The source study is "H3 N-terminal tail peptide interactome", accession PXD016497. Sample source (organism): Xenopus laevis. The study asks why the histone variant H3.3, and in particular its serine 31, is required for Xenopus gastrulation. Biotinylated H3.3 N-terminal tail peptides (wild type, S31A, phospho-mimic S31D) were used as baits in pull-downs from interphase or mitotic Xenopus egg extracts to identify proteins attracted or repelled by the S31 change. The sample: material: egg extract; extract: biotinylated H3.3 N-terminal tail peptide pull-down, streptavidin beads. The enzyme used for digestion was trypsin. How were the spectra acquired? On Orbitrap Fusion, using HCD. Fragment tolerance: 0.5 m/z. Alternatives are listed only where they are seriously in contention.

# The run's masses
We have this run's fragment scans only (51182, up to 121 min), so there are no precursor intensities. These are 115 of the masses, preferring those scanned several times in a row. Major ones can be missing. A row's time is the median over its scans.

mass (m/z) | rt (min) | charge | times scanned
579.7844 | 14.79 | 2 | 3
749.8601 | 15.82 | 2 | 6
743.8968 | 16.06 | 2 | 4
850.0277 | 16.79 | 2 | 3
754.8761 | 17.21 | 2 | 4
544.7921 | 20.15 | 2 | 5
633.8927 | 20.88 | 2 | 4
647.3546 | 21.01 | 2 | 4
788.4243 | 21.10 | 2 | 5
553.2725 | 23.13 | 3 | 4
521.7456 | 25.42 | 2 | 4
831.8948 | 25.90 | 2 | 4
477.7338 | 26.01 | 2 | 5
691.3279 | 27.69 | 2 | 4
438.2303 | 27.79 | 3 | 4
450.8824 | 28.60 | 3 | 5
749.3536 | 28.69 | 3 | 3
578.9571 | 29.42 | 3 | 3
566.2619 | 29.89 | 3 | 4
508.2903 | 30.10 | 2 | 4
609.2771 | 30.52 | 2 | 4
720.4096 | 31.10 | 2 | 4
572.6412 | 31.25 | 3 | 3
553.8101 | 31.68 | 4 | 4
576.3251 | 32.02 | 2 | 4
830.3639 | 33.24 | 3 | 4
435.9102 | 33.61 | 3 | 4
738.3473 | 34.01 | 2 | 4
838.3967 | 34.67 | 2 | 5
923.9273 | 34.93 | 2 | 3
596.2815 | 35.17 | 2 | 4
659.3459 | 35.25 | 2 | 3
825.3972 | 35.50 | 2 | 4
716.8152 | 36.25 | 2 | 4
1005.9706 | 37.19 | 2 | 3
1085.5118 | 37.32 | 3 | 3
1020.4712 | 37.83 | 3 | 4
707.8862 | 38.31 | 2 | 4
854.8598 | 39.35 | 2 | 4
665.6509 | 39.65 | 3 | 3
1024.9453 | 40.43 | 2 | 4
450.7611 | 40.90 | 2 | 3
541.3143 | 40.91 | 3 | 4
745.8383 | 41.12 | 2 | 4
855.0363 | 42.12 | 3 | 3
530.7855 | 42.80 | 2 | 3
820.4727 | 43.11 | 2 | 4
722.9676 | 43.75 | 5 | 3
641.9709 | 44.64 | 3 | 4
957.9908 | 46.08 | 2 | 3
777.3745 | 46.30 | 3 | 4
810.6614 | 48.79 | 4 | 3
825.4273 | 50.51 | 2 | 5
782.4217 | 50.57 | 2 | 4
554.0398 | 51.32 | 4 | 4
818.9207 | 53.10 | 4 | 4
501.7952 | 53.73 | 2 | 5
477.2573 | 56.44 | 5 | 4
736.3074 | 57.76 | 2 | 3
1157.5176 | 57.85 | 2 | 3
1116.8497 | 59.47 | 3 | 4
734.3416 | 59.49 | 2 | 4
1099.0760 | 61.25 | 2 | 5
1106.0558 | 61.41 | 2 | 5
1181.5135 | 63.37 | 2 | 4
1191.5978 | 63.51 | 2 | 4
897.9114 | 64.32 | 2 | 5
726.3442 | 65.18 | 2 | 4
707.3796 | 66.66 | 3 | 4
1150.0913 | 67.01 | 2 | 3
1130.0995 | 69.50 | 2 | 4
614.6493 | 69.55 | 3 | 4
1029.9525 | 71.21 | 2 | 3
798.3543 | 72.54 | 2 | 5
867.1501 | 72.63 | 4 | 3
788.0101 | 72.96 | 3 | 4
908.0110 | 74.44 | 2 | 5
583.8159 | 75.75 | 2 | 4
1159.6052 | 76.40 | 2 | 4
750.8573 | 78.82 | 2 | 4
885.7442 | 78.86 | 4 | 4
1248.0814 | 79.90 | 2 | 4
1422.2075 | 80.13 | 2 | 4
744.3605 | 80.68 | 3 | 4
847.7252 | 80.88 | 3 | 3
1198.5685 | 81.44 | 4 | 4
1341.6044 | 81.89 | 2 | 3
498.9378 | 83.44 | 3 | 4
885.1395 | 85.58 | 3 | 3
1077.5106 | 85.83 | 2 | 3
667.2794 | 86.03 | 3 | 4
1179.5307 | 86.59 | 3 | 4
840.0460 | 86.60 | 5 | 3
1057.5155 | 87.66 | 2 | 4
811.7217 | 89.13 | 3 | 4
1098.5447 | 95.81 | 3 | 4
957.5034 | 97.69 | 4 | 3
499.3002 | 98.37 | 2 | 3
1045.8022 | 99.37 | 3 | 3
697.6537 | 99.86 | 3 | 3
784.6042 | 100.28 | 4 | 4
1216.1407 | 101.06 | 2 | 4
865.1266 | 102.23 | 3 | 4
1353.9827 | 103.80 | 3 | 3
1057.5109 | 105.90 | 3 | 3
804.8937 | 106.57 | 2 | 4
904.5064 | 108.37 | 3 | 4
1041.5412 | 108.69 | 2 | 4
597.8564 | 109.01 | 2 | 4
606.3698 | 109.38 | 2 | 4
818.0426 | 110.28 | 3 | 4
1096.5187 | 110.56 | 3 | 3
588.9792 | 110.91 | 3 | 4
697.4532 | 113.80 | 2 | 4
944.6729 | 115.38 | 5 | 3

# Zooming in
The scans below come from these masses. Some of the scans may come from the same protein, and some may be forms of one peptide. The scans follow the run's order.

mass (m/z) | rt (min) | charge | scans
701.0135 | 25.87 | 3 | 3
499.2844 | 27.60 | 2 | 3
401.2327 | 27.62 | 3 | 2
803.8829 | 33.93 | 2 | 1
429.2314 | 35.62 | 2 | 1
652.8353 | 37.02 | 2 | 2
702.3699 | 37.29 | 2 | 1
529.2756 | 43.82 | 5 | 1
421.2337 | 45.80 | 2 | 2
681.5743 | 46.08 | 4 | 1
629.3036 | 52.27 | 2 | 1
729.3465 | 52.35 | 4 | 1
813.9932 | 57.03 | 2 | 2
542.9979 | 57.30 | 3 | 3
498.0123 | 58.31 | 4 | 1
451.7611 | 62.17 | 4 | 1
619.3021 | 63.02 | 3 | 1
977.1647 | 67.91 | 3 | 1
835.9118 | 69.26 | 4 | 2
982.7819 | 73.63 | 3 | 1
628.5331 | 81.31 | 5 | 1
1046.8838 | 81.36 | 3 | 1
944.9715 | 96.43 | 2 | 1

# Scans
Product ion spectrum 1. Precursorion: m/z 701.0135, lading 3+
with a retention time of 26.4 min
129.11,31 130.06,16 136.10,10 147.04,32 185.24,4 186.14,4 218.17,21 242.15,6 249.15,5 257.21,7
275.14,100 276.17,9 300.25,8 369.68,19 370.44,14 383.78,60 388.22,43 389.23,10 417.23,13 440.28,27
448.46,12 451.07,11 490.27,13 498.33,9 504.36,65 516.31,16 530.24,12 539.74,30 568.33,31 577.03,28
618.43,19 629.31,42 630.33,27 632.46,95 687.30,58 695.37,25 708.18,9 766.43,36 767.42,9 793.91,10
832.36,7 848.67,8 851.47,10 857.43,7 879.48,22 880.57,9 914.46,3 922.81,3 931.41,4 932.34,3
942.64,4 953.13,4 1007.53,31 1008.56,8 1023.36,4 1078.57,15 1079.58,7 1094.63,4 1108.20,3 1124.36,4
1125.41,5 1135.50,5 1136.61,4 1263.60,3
Ions assigned: 136.10 immonium Y, 218.17 y3++, 383.78 y6++, 417.23 y3-H2O+, 504.36 y8++, 568.33 y9++, 629.31 y15+++, 695.37 p-H2O+++, 766.43 y6+, 767.42 y6+ isotope, 879.48 y7+, 880.57 y7+ isotope, 1007.53 y8+ or y16++, 1094.63 b9+, 1135.50 y9+, 1136.61 y9+ isotope
What it could be: {"SEDYKEITQKLSFPMER": "45%"}

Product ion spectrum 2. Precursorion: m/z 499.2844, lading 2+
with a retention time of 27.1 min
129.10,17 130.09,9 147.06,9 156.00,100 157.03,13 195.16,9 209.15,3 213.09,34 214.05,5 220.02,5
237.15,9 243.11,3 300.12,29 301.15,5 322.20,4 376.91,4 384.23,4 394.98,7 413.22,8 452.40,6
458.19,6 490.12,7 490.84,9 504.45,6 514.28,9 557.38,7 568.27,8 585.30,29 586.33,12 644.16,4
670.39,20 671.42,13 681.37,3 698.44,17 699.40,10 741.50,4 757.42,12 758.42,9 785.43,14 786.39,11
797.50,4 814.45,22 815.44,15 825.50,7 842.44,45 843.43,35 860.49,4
Ions assigned: 129.10 a1+, 156.00 y1+, 213.09 y2+, 300.12 y3+, 384.23 b3-NH3+, 413.22 y4+, 514.28 b4+, 557.38 a5+, 568.27 b5-NH3+, 585.30 b5+, 586.33 b5+ isotope, 670.39 a6+, 681.37 b6-NH3+, 698.44 b6+, 699.40 b6+ isotope, 757.42 a7+, 785.43 b7+, 814.45 a8+, 825.50 b8-NH3+, 842.44 b8+
What it could be: {"RMLLAISGH": "99%"}

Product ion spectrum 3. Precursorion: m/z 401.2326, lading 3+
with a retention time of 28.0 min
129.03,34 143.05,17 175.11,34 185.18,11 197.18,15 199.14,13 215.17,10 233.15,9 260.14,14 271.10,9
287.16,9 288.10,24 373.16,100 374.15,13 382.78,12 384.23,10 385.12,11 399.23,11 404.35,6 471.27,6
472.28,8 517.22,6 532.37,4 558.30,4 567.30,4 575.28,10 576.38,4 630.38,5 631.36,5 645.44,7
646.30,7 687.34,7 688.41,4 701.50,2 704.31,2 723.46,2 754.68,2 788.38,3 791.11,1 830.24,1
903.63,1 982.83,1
Ions assigned: none made
What it could be: unidentified

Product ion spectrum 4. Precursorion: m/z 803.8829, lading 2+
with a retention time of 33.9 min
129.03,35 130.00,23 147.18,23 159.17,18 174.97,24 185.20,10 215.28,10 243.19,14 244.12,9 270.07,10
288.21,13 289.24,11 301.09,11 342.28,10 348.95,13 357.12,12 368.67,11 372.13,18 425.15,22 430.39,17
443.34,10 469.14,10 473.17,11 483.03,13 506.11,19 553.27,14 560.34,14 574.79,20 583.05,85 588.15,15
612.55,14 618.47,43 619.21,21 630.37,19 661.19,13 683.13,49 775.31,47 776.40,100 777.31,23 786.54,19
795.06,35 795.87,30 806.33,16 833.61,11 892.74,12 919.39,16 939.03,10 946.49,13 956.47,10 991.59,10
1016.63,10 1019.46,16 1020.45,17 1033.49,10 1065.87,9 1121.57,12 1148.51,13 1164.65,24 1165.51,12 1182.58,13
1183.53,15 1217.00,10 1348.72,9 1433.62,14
Ions assigned: 129.03 y1-H2O+, 147.18 y1+, 159.17 b2+, 243.19 y2-NH3+, 270.07 b3-H2O+, 288.21 b3+, 425.15 b4+, 560.34 a5+, 583.05 y10-H2O++, 588.15 b5+, 661.19 a6+, 795.06 p-H2O++, 919.39 b8+, 1019.46 y9+, 1164.65 y10-H2O+, 1165.51 y10-H2O+ isotope, 1182.58 y10+
What it could be: {"SAEHYTETALDEIK": "90%"}

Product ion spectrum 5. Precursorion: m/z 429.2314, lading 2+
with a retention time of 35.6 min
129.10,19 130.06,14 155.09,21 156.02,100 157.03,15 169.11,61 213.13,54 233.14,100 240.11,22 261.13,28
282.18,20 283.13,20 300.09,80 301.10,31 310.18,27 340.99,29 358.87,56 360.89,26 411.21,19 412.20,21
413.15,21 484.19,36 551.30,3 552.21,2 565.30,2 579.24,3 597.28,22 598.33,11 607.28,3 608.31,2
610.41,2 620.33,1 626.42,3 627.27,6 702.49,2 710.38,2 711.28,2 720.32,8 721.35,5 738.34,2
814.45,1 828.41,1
Against scan 2, the neutral mass is about 140.11 Da lighter. Shared peaks include that scan's y1+, y2+, y3+ and y4+.
Ions assigned: 156.02 y1+, 213.13 y2+, 233.14 a2+, 261.13 b2+, 300.09 y3+, 413.15 y4+, 484.19 y5+, 579.24 y6-H2O+, 597.28 y6+, 598.33 y6+ isotope, 627.27 b6-H2O+
What it could be: {"M[+15.9949]LLAISGH": "99%"}

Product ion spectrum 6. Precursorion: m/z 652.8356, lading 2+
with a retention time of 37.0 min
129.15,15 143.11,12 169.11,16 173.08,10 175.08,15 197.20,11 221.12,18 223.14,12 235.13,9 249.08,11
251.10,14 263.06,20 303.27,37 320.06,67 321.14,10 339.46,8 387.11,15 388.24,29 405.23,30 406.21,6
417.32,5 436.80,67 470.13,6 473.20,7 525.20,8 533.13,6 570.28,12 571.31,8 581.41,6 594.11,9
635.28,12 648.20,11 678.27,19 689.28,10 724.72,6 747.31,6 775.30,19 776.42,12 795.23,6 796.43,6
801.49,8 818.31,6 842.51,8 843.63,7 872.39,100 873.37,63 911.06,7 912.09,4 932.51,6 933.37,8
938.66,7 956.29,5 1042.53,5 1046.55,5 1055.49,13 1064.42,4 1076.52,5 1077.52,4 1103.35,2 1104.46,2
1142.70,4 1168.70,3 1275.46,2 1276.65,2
Ions assigned: 175.08 y1+, 235.13 a2+, 263.06 b2+, 303.27 y2+, 320.06 b3+, 388.24 y6++, 405.23 a4+, 436.80 y7++, 570.28 y10-H2O++, 581.41 y4+, 678.27 y5+, 775.30 y6+, 776.42 y6+ isotope, 872.39 y7+, 873.37 y7+ isotope, 1042.53 y9+
What it could be: {"FDGIPPPYDKR": "99%"}

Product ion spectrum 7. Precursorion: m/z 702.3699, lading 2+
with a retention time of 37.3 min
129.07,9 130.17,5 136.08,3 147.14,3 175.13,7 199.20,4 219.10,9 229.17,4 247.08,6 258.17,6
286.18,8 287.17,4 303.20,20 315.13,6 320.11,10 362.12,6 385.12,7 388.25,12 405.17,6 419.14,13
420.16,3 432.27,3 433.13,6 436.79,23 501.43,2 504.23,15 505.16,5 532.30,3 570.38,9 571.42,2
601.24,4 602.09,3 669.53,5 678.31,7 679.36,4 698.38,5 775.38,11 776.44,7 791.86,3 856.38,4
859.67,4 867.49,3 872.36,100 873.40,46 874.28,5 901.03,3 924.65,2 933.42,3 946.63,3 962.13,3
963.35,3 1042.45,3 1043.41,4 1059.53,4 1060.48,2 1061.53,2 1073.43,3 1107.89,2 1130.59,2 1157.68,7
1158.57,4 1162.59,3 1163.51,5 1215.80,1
Compared with scan 6, the neutral mass is about 99.07 Da heavier. Shared peaks include scan 6's y1+, y2+, y5+, y6+, y6++, y7+, y7++ and y9+. Shifted by that mass: scan 6's b2+ to 362.12 (b3+ here), b3+ to 419.14 (b4+ here).
Ions assigned: 136.08 immonium Y, 175.13 y1+, 219.10 a2+, 229.17 b2-H2O+, 247.08 b2+, 286.18 y2-NH3+, 303.20 y2+, 362.12 b3+, 388.25 y6++, 419.14 b4+, 420.16 b4+ isotope, 436.79 y7++, 504.23 a5+, 532.30 b5+, 570.38 y10-H2O++, 601.24 a6+, 678.31 y5+, 679.36 y5+ isotope, 698.38 a7+, 775.38 y6+, 776.44 y6+ isotope, 872.36 y7+, 873.40 y7+ isotope, 1042.45 y9+, 1157.68 y10+, 1158.57 y10+ isotope
What it could be: {"VFDGIPPPYDKR": "99%"}

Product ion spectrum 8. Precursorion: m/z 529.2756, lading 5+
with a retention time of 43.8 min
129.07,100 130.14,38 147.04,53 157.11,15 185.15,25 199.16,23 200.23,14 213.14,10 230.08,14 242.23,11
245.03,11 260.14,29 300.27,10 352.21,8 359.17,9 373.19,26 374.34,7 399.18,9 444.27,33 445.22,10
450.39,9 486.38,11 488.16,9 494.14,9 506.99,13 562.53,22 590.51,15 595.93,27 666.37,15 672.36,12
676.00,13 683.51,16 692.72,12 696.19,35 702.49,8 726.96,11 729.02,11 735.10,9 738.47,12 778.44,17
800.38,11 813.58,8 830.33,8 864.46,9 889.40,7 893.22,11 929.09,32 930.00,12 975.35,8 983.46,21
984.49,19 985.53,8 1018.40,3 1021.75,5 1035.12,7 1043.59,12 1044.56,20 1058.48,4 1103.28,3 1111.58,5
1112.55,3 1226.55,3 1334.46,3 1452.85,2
Ions assigned: 129.07 y1-H2O+, 147.04 y1+, 213.14 b2-NH3+, 230.08 b2+, 242.23 y2-H2O+, 245.03 b4++, 260.14 y2+, 359.17 b3+, 373.19 y3+, 374.34 y3+ isotope, 444.27 y4+, 445.22 y4+ isotope, 488.16 b4+, 672.36 y6+, 676.00 y18+++, 696.19 b18+++, 893.22 b15++, 975.35 b8+, 1043.59 b18++
What it could be: {"TKEEENEDKPIRSLDEGDIALLK": "99%"}

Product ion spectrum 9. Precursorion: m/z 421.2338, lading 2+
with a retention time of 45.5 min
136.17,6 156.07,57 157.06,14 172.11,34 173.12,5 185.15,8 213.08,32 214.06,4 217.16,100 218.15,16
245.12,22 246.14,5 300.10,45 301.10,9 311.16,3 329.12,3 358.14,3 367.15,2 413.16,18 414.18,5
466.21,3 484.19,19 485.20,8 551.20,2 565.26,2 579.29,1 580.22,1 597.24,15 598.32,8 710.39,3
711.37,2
Against scan 5, the neutral mass is about 16.00 Da lighter. Recurring here: scan 5's y1+, y2+, y3+, y4+, y5+ and y6+. Shifted by that mass: scan 5's b2+ to 245.12.
Ions assigned: 156.07 y1+, 213.08 y2+, 217.16 a2+, 245.12 b2+, 300.10 y3+, 358.14 b3+, 413.16 y4+, 414.18 y4+ isotope, 466.21 y5-H2O+, 484.19 y5+, 485.20 y5+ isotope, 579.29 y6-H2O+, 597.24 y6+, 710.39 y7+
What it could be: {"MLLAISGH": "99%"}

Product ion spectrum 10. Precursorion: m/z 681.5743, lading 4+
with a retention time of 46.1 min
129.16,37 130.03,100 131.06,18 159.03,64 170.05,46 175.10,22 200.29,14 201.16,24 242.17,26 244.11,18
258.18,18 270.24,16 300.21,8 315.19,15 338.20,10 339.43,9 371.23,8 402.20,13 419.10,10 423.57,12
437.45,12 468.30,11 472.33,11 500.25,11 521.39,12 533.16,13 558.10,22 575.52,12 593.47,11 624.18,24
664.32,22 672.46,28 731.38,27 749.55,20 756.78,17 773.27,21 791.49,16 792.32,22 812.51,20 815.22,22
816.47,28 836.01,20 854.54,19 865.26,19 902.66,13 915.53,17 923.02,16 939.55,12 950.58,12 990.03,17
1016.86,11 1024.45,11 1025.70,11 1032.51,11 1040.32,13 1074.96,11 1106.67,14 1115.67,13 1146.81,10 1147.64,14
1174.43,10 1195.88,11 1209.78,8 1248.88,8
Ions assigned: none made
What it could be: unassigned

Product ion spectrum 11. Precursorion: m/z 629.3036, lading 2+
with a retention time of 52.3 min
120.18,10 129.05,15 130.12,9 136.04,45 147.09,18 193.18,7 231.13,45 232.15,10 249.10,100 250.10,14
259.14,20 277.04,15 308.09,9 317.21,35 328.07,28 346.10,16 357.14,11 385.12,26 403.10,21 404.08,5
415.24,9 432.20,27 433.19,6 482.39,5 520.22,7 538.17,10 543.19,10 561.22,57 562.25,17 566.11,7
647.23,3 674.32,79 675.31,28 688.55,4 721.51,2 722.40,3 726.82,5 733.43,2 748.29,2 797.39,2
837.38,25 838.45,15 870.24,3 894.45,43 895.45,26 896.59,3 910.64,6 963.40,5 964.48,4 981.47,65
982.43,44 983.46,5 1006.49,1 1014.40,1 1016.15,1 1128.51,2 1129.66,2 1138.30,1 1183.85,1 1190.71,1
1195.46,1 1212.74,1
Ions assigned: 120.18 immonium F, 129.05 y1-H2O+, 136.04 immonium Y, 147.09 y1+, 249.10 a2+, 259.14 b2-H2O+, 277.04 b2+, 317.21 y3+, 346.10 b3-H2O+, 403.10 b4-H2O+, 415.24 y4-NH3+, 432.20 y4+, 433.19 y4+ isotope, 482.39 y9-H2O++, 543.19 y5-H2O+, 561.22 y5+, 562.25 y5+ isotope, 566.11 b5-H2O+, 674.32 y6+, 675.31 y6+ isotope, 837.38 y7+, 838.45 y7+ isotope, 894.45 y8+, 895.45 y8+ isotope, 963.40 y9-H2O+, 981.47 y9+, 982.43 y9+ isotope, 1128.51 y10+, 1129.66 y10+ isotope
What it could be: {"EFSGYIEDGLK": "99%"}

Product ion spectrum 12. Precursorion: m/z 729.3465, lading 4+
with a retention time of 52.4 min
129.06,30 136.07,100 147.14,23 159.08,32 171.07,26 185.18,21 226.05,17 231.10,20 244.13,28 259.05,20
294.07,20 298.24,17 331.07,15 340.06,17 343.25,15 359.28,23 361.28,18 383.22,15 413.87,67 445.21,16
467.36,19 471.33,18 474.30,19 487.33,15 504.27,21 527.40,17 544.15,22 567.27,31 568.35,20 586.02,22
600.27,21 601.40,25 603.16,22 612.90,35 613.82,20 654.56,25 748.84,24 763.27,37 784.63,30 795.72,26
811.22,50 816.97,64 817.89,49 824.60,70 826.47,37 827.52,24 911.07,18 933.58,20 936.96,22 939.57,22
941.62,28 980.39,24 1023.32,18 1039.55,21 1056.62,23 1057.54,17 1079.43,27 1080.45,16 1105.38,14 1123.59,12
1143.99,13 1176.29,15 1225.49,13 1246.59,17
Ions assigned: 159.08 a2+, 298.24 b3-H2O+, 359.28 y3+, 413.87 y7++, 445.21 b4+, 471.33 y8++, 487.33 y4+, 600.27 y5+, 826.47 y7+, 941.62 y8+, 980.39 y18++, 1039.55 y9-NH3+, 1056.62 y9+, 1057.54 y9+ isotope
What it could be: {"VSEEPGLDKGDGAEECELDDPELKAIR": "90%"}

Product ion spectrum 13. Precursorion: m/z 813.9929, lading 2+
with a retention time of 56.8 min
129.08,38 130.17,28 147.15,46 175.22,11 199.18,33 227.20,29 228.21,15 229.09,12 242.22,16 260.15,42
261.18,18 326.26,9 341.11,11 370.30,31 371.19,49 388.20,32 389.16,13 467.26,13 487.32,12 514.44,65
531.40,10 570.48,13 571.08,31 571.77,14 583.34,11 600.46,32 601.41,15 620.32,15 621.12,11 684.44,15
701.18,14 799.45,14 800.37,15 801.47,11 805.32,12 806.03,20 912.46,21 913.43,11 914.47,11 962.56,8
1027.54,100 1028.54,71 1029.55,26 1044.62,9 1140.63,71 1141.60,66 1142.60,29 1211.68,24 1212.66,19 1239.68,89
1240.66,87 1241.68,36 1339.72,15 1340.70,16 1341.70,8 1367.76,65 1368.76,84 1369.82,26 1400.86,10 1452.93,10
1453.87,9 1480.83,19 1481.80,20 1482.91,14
Ions assigned: 129.08 y1-H2O+, 147.15 y1+, 199.18 a2+, 227.20 b2+, 242.22 y2-H2O+, 260.15 y2+, 326.26 b3+, 370.30 y3-H2O+, 371.19 y3-NH3+, 388.20 y3+, 487.32 y4+, 514.44 b9++, 571.08 b10++, 583.34 b5+, 600.46 y5+, 601.41 y5+ isotope, 620.32 b11++, 684.44 b12++, 799.45 b7+, 912.46 b8+, 913.43 b8+ isotope, 1027.54 b9+, 1028.54 b9+ isotope, 1044.62 y9+, 1140.63 b10+, 1211.68 a11+, 1239.68 b11+, 1240.66 b11+ isotope, 1367.76 b12+, 1400.86 y12+, 1480.83 b13+, 1481.80 b13+ isotope
What it could be: {"IIVTRSEIDLVQIK": "99%"}

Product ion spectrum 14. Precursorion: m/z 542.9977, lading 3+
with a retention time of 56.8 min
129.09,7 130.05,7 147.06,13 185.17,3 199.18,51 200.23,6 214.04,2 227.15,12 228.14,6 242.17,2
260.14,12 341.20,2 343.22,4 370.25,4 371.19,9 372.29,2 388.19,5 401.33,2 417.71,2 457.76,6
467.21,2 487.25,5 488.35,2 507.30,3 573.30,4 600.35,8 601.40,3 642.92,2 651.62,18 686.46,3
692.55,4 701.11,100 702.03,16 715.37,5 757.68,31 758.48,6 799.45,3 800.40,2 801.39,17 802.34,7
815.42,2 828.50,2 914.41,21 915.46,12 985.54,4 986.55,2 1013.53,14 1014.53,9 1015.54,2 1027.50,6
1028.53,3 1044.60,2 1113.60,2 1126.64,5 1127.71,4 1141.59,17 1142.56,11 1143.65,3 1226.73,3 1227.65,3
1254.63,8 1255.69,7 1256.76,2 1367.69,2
The same neutral mass as scan 13, at another charge and at about the same time. Recurring here: scan 13's b9+, b12+, y1+, y2+, y3+, y4+, y5+ and y9+.
Ions assigned: 129.09 y1-H2O+, 130.05 y1-NH3+, 147.06 y1+, 199.18 a2+, 227.15 b2+, 242.17 y2-H2O+, 260.14 y2+, 370.25 y3-H2O+, 371.19 y3-NH3+, 372.29 y3-NH3+ isotope, 388.19 y3+, 487.25 y4+, 488.35 y4+ isotope, 600.35 y5+, 601.40 y5+ isotope, 651.62 y11++, 701.11 y12++, 715.37 y6+, 757.68 y13++, 799.45 b7+, 800.40 b7+ isotope, 828.50 y7+, 1027.50 b9+, 1028.53 b9+ isotope, 1044.60 y9+, 1367.69 b12+
What it could be: {"IIVTRSEIDLVQIK": "99%"}

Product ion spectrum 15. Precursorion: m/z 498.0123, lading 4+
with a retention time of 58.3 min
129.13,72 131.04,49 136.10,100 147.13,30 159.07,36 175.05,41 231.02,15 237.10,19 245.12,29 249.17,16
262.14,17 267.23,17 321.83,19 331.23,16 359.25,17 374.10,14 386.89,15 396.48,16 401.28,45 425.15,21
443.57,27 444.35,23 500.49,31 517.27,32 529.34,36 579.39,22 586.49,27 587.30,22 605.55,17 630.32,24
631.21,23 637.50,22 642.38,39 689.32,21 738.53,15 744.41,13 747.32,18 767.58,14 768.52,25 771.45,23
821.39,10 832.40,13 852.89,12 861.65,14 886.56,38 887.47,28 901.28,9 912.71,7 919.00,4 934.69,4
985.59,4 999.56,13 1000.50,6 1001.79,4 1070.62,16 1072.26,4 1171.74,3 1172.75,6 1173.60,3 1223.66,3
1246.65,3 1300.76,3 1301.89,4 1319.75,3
Compared with scan 4, the neutral mass is about 382.27 Da heavier. Shared peaks include scan 4's b2+ and b4+. Moved by the same mass: scan 4's y1+ to 529.34 (y4+ here).
Ions assigned: 131.04 a2+, 136.10 immonium Y, 159.07 b2+, 175.05 y1+, 321.83 y5++, 401.28 y3+, 425.15 b4+, 500.49 y8++, 529.34 y4+, 586.49 y10++, 642.38 y5+, 689.32 b6+, 771.45 y6+, 886.56 y7+, 999.56 y8+, 1000.50 y8+ isotope, 1070.62 y9+, 1171.74 y10+, 1300.76 y11+
What it could be: {"SAEHYTETALDEIKLLR": "99%"}

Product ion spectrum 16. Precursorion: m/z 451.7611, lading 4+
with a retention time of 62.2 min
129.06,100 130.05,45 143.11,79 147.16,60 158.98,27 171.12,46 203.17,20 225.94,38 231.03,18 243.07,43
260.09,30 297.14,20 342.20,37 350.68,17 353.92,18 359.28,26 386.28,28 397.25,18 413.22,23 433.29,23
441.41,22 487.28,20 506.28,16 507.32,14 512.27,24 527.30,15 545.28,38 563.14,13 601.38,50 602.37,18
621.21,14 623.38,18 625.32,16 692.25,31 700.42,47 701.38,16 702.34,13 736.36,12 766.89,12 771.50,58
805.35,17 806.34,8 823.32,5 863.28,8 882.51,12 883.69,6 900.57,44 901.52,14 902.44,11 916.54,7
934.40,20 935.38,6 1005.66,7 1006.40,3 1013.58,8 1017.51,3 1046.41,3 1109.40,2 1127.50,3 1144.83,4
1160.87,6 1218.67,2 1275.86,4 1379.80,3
Ions assigned: 129.06 y1-H2O+, 143.11 a2+, 147.16 y1+, 171.12 b2+, 260.09 y2+, 342.20 y3-NH3+, 350.68 y6++, 359.28 y3+, 386.28 y7++, 487.28 y4+, 512.27 b5-NH3+, 545.28 y14+++, 601.38 y5+, 700.42 y6+, 701.38 y6+ isotope, 766.89 y13++, 771.50 y7+, 882.51 y8-H2O+, 883.69 y8-H2O+ isotope, 900.57 y8+, 901.52 y8+ isotope, 1013.58 y9+, 1160.87 y10+, 1275.86 y11+
What it could be: {"VATEKDFLEAVNKVIK": "99%"}

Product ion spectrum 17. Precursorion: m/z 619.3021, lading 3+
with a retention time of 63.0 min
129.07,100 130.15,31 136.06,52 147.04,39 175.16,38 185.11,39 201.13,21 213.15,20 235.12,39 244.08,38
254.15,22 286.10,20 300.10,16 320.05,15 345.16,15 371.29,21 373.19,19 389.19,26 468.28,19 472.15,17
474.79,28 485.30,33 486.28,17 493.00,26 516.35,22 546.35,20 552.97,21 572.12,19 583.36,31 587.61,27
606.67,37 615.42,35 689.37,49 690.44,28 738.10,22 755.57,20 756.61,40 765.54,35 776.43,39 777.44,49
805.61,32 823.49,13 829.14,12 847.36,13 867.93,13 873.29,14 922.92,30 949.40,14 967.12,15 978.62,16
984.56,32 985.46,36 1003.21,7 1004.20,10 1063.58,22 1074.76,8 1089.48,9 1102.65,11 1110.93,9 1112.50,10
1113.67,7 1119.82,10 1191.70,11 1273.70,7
Ions assigned: none made
What it could be: unidentified

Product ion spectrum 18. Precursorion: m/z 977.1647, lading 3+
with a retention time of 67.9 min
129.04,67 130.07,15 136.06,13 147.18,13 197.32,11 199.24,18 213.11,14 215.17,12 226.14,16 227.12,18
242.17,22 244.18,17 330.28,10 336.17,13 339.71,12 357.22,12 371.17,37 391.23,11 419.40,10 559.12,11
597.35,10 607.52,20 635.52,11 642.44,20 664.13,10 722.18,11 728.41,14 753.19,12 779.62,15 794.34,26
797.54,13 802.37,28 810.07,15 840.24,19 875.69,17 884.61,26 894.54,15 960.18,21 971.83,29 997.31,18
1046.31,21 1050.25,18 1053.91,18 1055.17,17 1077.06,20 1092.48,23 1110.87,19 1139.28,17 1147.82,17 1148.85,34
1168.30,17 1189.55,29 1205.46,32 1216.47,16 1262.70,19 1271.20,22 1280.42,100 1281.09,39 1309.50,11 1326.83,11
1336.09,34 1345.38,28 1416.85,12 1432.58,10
Ions assigned: 129.04 y1-H2O+, 147.18 y1+, 242.17 b2+, 371.17 b3+, 597.35 b5+, 607.52 b11++, 664.13 b12++, 802.37 y15++, 1046.31 y20++, 1092.48 b21++, 1110.87 y21++, 1148.85 b22++, 1205.46 b23++, 1280.42 y24++, 1326.83 b12+ or b25-H2O++, 1336.09 b25++
What it could be: {"KIEPELESDATITSHDGSTNGLINFIK": "90%"}

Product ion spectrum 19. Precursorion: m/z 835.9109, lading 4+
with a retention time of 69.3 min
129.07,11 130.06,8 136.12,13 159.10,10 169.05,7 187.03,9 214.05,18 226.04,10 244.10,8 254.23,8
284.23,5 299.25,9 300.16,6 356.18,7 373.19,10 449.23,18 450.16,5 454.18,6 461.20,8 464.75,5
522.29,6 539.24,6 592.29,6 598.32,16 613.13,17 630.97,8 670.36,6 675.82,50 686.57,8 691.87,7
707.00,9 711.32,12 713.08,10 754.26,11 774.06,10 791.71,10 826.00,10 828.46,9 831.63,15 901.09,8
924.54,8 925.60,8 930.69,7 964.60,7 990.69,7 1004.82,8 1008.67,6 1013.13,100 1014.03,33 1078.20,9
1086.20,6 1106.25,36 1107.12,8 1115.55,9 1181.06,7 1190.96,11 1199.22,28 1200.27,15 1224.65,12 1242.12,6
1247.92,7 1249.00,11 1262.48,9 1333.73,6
Ions assigned: 136.12 immonium Y, 159.10 immonium W, 214.05 b2+, 356.18 y6++, 461.20 y4+, 592.29 b5+, 598.32 y5+, 675.82 y18+++, 711.32 y6+, 828.46 y14++ or b8-NH3+, 831.63 p-H2O++++, 964.60 y17++, 1004.82 b19++, 1013.13 y18++, 1106.25 y20++, 1115.55 y9+, 1199.22 y21++, 1249.00 y22++, 1262.48 y10+, 1333.73 y11+
What it could be: {"VNYNTGPVVWGEPGTNGQHAFYQLIHQGTR": "90%"}

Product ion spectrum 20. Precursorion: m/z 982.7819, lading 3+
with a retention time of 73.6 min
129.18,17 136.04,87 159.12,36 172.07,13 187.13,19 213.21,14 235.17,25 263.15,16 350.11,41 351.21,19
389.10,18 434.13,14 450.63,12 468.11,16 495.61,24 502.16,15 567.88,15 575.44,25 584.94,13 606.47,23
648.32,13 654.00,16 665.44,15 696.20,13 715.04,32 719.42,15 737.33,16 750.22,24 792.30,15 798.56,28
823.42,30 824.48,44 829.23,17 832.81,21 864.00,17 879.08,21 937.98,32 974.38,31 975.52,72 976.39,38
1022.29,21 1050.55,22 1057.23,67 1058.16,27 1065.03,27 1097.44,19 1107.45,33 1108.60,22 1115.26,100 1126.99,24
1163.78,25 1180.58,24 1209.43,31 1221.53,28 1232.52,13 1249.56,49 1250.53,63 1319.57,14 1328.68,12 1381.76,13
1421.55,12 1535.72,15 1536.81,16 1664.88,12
Ions assigned: 136.04 immonium Y, 159.12 a2+, 187.13 b2+, 350.11 b3+, 719.42 b7+, 823.42 y8+, 832.81 y15++, 937.98 y18-H2O++, 975.52 y19++, 1057.23 y20++, 1097.44 b21-NH3++ or b21-H2O++, 1107.45 y10+, 1108.60 y10+ isotope, 1249.56 y24++, 1535.72 y14+, 1536.81 y14+ isotope
What it could be: {"SVYVGNVDYGGTAQDLEAHFSSCGSINR": "90%"}

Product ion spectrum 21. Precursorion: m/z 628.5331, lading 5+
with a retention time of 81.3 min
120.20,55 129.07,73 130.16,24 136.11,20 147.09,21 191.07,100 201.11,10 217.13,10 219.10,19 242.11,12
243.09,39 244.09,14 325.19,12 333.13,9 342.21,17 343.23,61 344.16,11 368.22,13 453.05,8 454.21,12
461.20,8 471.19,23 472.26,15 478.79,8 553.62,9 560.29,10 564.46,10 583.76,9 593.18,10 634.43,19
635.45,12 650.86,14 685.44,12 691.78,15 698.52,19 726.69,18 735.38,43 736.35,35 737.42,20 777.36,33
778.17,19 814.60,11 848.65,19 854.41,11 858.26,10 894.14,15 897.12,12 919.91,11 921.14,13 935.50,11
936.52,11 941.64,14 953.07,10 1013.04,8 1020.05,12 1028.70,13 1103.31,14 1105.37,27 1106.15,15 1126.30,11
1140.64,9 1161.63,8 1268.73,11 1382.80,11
Ions assigned: 120.20 immonium F, 129.07 y1-H2O+, 136.11 immonium Y, 147.09 y1+, 191.07 a2+, 201.11 b2-H2O+, 219.10 b2+, 325.19 y3-H2O+, 333.13 b3+, 343.23 y3+, 368.22 y6++, 454.21 y4-NH3+, 461.20 b4+, 471.19 y4+, 560.29 b5+, 634.43 y5+, 735.38 y6+, 848.65 y7+, 935.50 y8+, 1020.05 b18-H2O++, 1105.37 y19++, 1268.73 y11+
What it could be: {"AFNQVEIKPEMIGHYLGEFSITYKPVK": "99%"}

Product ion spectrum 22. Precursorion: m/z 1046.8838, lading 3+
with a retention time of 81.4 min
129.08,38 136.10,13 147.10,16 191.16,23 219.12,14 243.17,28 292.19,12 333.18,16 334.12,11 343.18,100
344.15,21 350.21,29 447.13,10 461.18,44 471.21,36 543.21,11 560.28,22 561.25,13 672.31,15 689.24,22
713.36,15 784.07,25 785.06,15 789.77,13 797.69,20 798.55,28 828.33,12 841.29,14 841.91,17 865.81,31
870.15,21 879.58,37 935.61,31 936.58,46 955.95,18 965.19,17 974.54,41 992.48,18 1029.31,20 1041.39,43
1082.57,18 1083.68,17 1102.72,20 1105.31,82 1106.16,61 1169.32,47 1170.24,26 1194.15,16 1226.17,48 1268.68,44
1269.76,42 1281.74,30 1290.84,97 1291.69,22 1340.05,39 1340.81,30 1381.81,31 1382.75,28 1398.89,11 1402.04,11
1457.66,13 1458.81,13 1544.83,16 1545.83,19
The same neutral mass as scan 21, at another charge and at about the same time. The peaks in common include scan 21's b4+, b5+, y1+, y3+, y4+, y8+, y11+ and y19++.
Ions assigned: 129.08 y1-H2O+, 136.10 immonium Y, 147.10 y1+, 191.16 a2+, 219.12 b2+, 333.18 b3+, 343.18 y3+, 461.18 b4+, 471.21 y4+, 543.21 b5-NH3+, 560.28 b5+, 672.31 b6-NH3+, 689.24 b6+, 797.69 b14++, 841.91 y14++, 870.15 y15++, 879.58 b15++, 935.61 y8+, 955.95 b17-NH3++ or b17-H2O++, 974.54 y25+++, 992.48 y17++ or b26-H2O+++, 1029.31 b18++, 1082.57 y9+, 1102.72 b19++, 1105.31 y19++, 1169.32 y20++, 1268.68 y11+, 1269.76 y11+ isotope, 1340.05 y23++, 1381.81 y12+, 1382.75 y12+ isotope, 1398.89 b24++, 1457.66 b13+, 1458.81 b13+ isotope, 1544.83 y13+
What it could be: {"AFNQVEIKPEMIGHYLGEFSITYKPVK": "99%"}

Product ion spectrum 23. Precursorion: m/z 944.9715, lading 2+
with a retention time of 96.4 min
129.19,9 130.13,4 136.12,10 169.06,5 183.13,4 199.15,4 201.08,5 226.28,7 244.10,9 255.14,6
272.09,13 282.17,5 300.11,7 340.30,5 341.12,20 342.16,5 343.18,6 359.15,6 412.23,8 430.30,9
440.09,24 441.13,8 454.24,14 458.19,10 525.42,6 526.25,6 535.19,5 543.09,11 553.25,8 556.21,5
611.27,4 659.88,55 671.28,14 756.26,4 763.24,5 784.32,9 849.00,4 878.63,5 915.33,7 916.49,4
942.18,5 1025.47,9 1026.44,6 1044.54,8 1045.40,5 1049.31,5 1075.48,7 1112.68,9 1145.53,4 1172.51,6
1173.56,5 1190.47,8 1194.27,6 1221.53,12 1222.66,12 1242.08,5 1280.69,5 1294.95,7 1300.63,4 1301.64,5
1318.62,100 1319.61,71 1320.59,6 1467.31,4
Ions assigned: 129.19 y1-H2O+, 183.13 b2-H2O+, 201.08 b2+, 272.09 a3+, 282.17 b3-H2O+, 300.11 b3+, 454.24 b5-H2O+, 535.19 y4+, 553.25 b6-H2O+, 611.27 y10++, 659.88 y11++, 763.24 y6+, 1025.47 y8+, 1026.44 y8+ isotope, 1221.53 y10+, 1300.63 y11-H2O+, 1301.64 y11-NH3+, 1318.62 y11+, 1319.61 y11+ isotope
What it could be: {"ISVDGVPPVFDDIMEQK": "99%"}

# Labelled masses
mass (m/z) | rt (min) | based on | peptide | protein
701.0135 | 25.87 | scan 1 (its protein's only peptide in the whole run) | SEDYKEITQKLSFPMER (only a guess) | synj2.L, if the peptide is right (rests on one peptide)
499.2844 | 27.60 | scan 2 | RMLLAISGH | anxa7.L
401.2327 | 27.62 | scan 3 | unassigned | -
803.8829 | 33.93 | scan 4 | SAEHYTETALDEIK | srpk1.S
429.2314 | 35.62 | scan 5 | M[+15.9949]LLAISGH | anxa7.L
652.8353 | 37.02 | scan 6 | FDGIPPPYDKR | rpl13a.L
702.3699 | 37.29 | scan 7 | VFDGIPPPYDKR | rpl13a.L
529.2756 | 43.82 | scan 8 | TKEEENEDKPIRSLDEGDIALLK | a variant or close relative of psmc2
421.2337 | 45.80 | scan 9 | MLLAISGH | anxa7.L
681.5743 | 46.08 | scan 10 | unassigned | -
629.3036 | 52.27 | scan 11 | EFSGYIEDGLK | anxa7.L
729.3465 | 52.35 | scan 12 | VSEEPGLDKGDGAEECELDDPELKAIR | Pabpn1l-a
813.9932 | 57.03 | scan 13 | IIVTRSEIDLVQIK | anxa7.L
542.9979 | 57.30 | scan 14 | IIVTRSEIDLVQIK | anxa7.L
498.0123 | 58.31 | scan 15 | SAEHYTETALDEIKLLR | srpk1.S
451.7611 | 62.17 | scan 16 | VATEKDFLEAVNKVIK | psmc2
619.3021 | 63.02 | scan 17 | unassigned | -
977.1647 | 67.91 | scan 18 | KIEPELESDATITSHDGSTNGLINFIK | gpi.S
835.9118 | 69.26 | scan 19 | VNYNTGPVVWGEPGTNGQHAFYQLIHQGTR | gpi.S
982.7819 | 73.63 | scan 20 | SVYVGNVDYGGTAQDLEAHFSSCGSINR | Pabpn1l-a
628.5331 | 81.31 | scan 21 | AFNQVEIKPEMIGHYLGEFSITYKPVK | rps15
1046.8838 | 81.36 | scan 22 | AFNQVEIKPEMIGHYLGEFSITYKPVK | rps15
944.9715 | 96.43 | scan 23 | ISVDGVPPVFDDIMEQK | ctsd.S

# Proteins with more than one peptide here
- Scans 2, 5, 9, 11, 13 and 14: 4 peptides of Annexin (anxa7.L, Q6DCF9). These scans cover residues 430-440, 474-487 and 512-520 of its 520 residues.
- Scans 4 and 15: 2 peptides of non-specific serine/threonine protein kinase (srpk1.S, A0A8J1MBC9). These scans cover residues 119-135 of its 618 residues.
- Scans 6 and 7: 2 peptides of Large ribosomal subunit protein uL13 (rpl13a.L, Q7ZY48). These scans cover residues 132-143 of its 231 residues.
- Scans 8 and 16: 2 peptides of 26S proteasome regulatory subunit 7 (psmc2, P46472) or of its close relatives.
- Scans 12 and 20: 2 peptides of Embryonic polyadenylate-binding protein 2-A (Pabpn1l-a, Q804A5). These scans cover residues 5-31 and 94-121 of its 218 residues.
- Scans 18 and 19: 2 peptides of Glucose-6-phosphate isomerase (gpi.S, Q6GP33). These scans cover residues 370-399 and 523-549 of its 553 residues.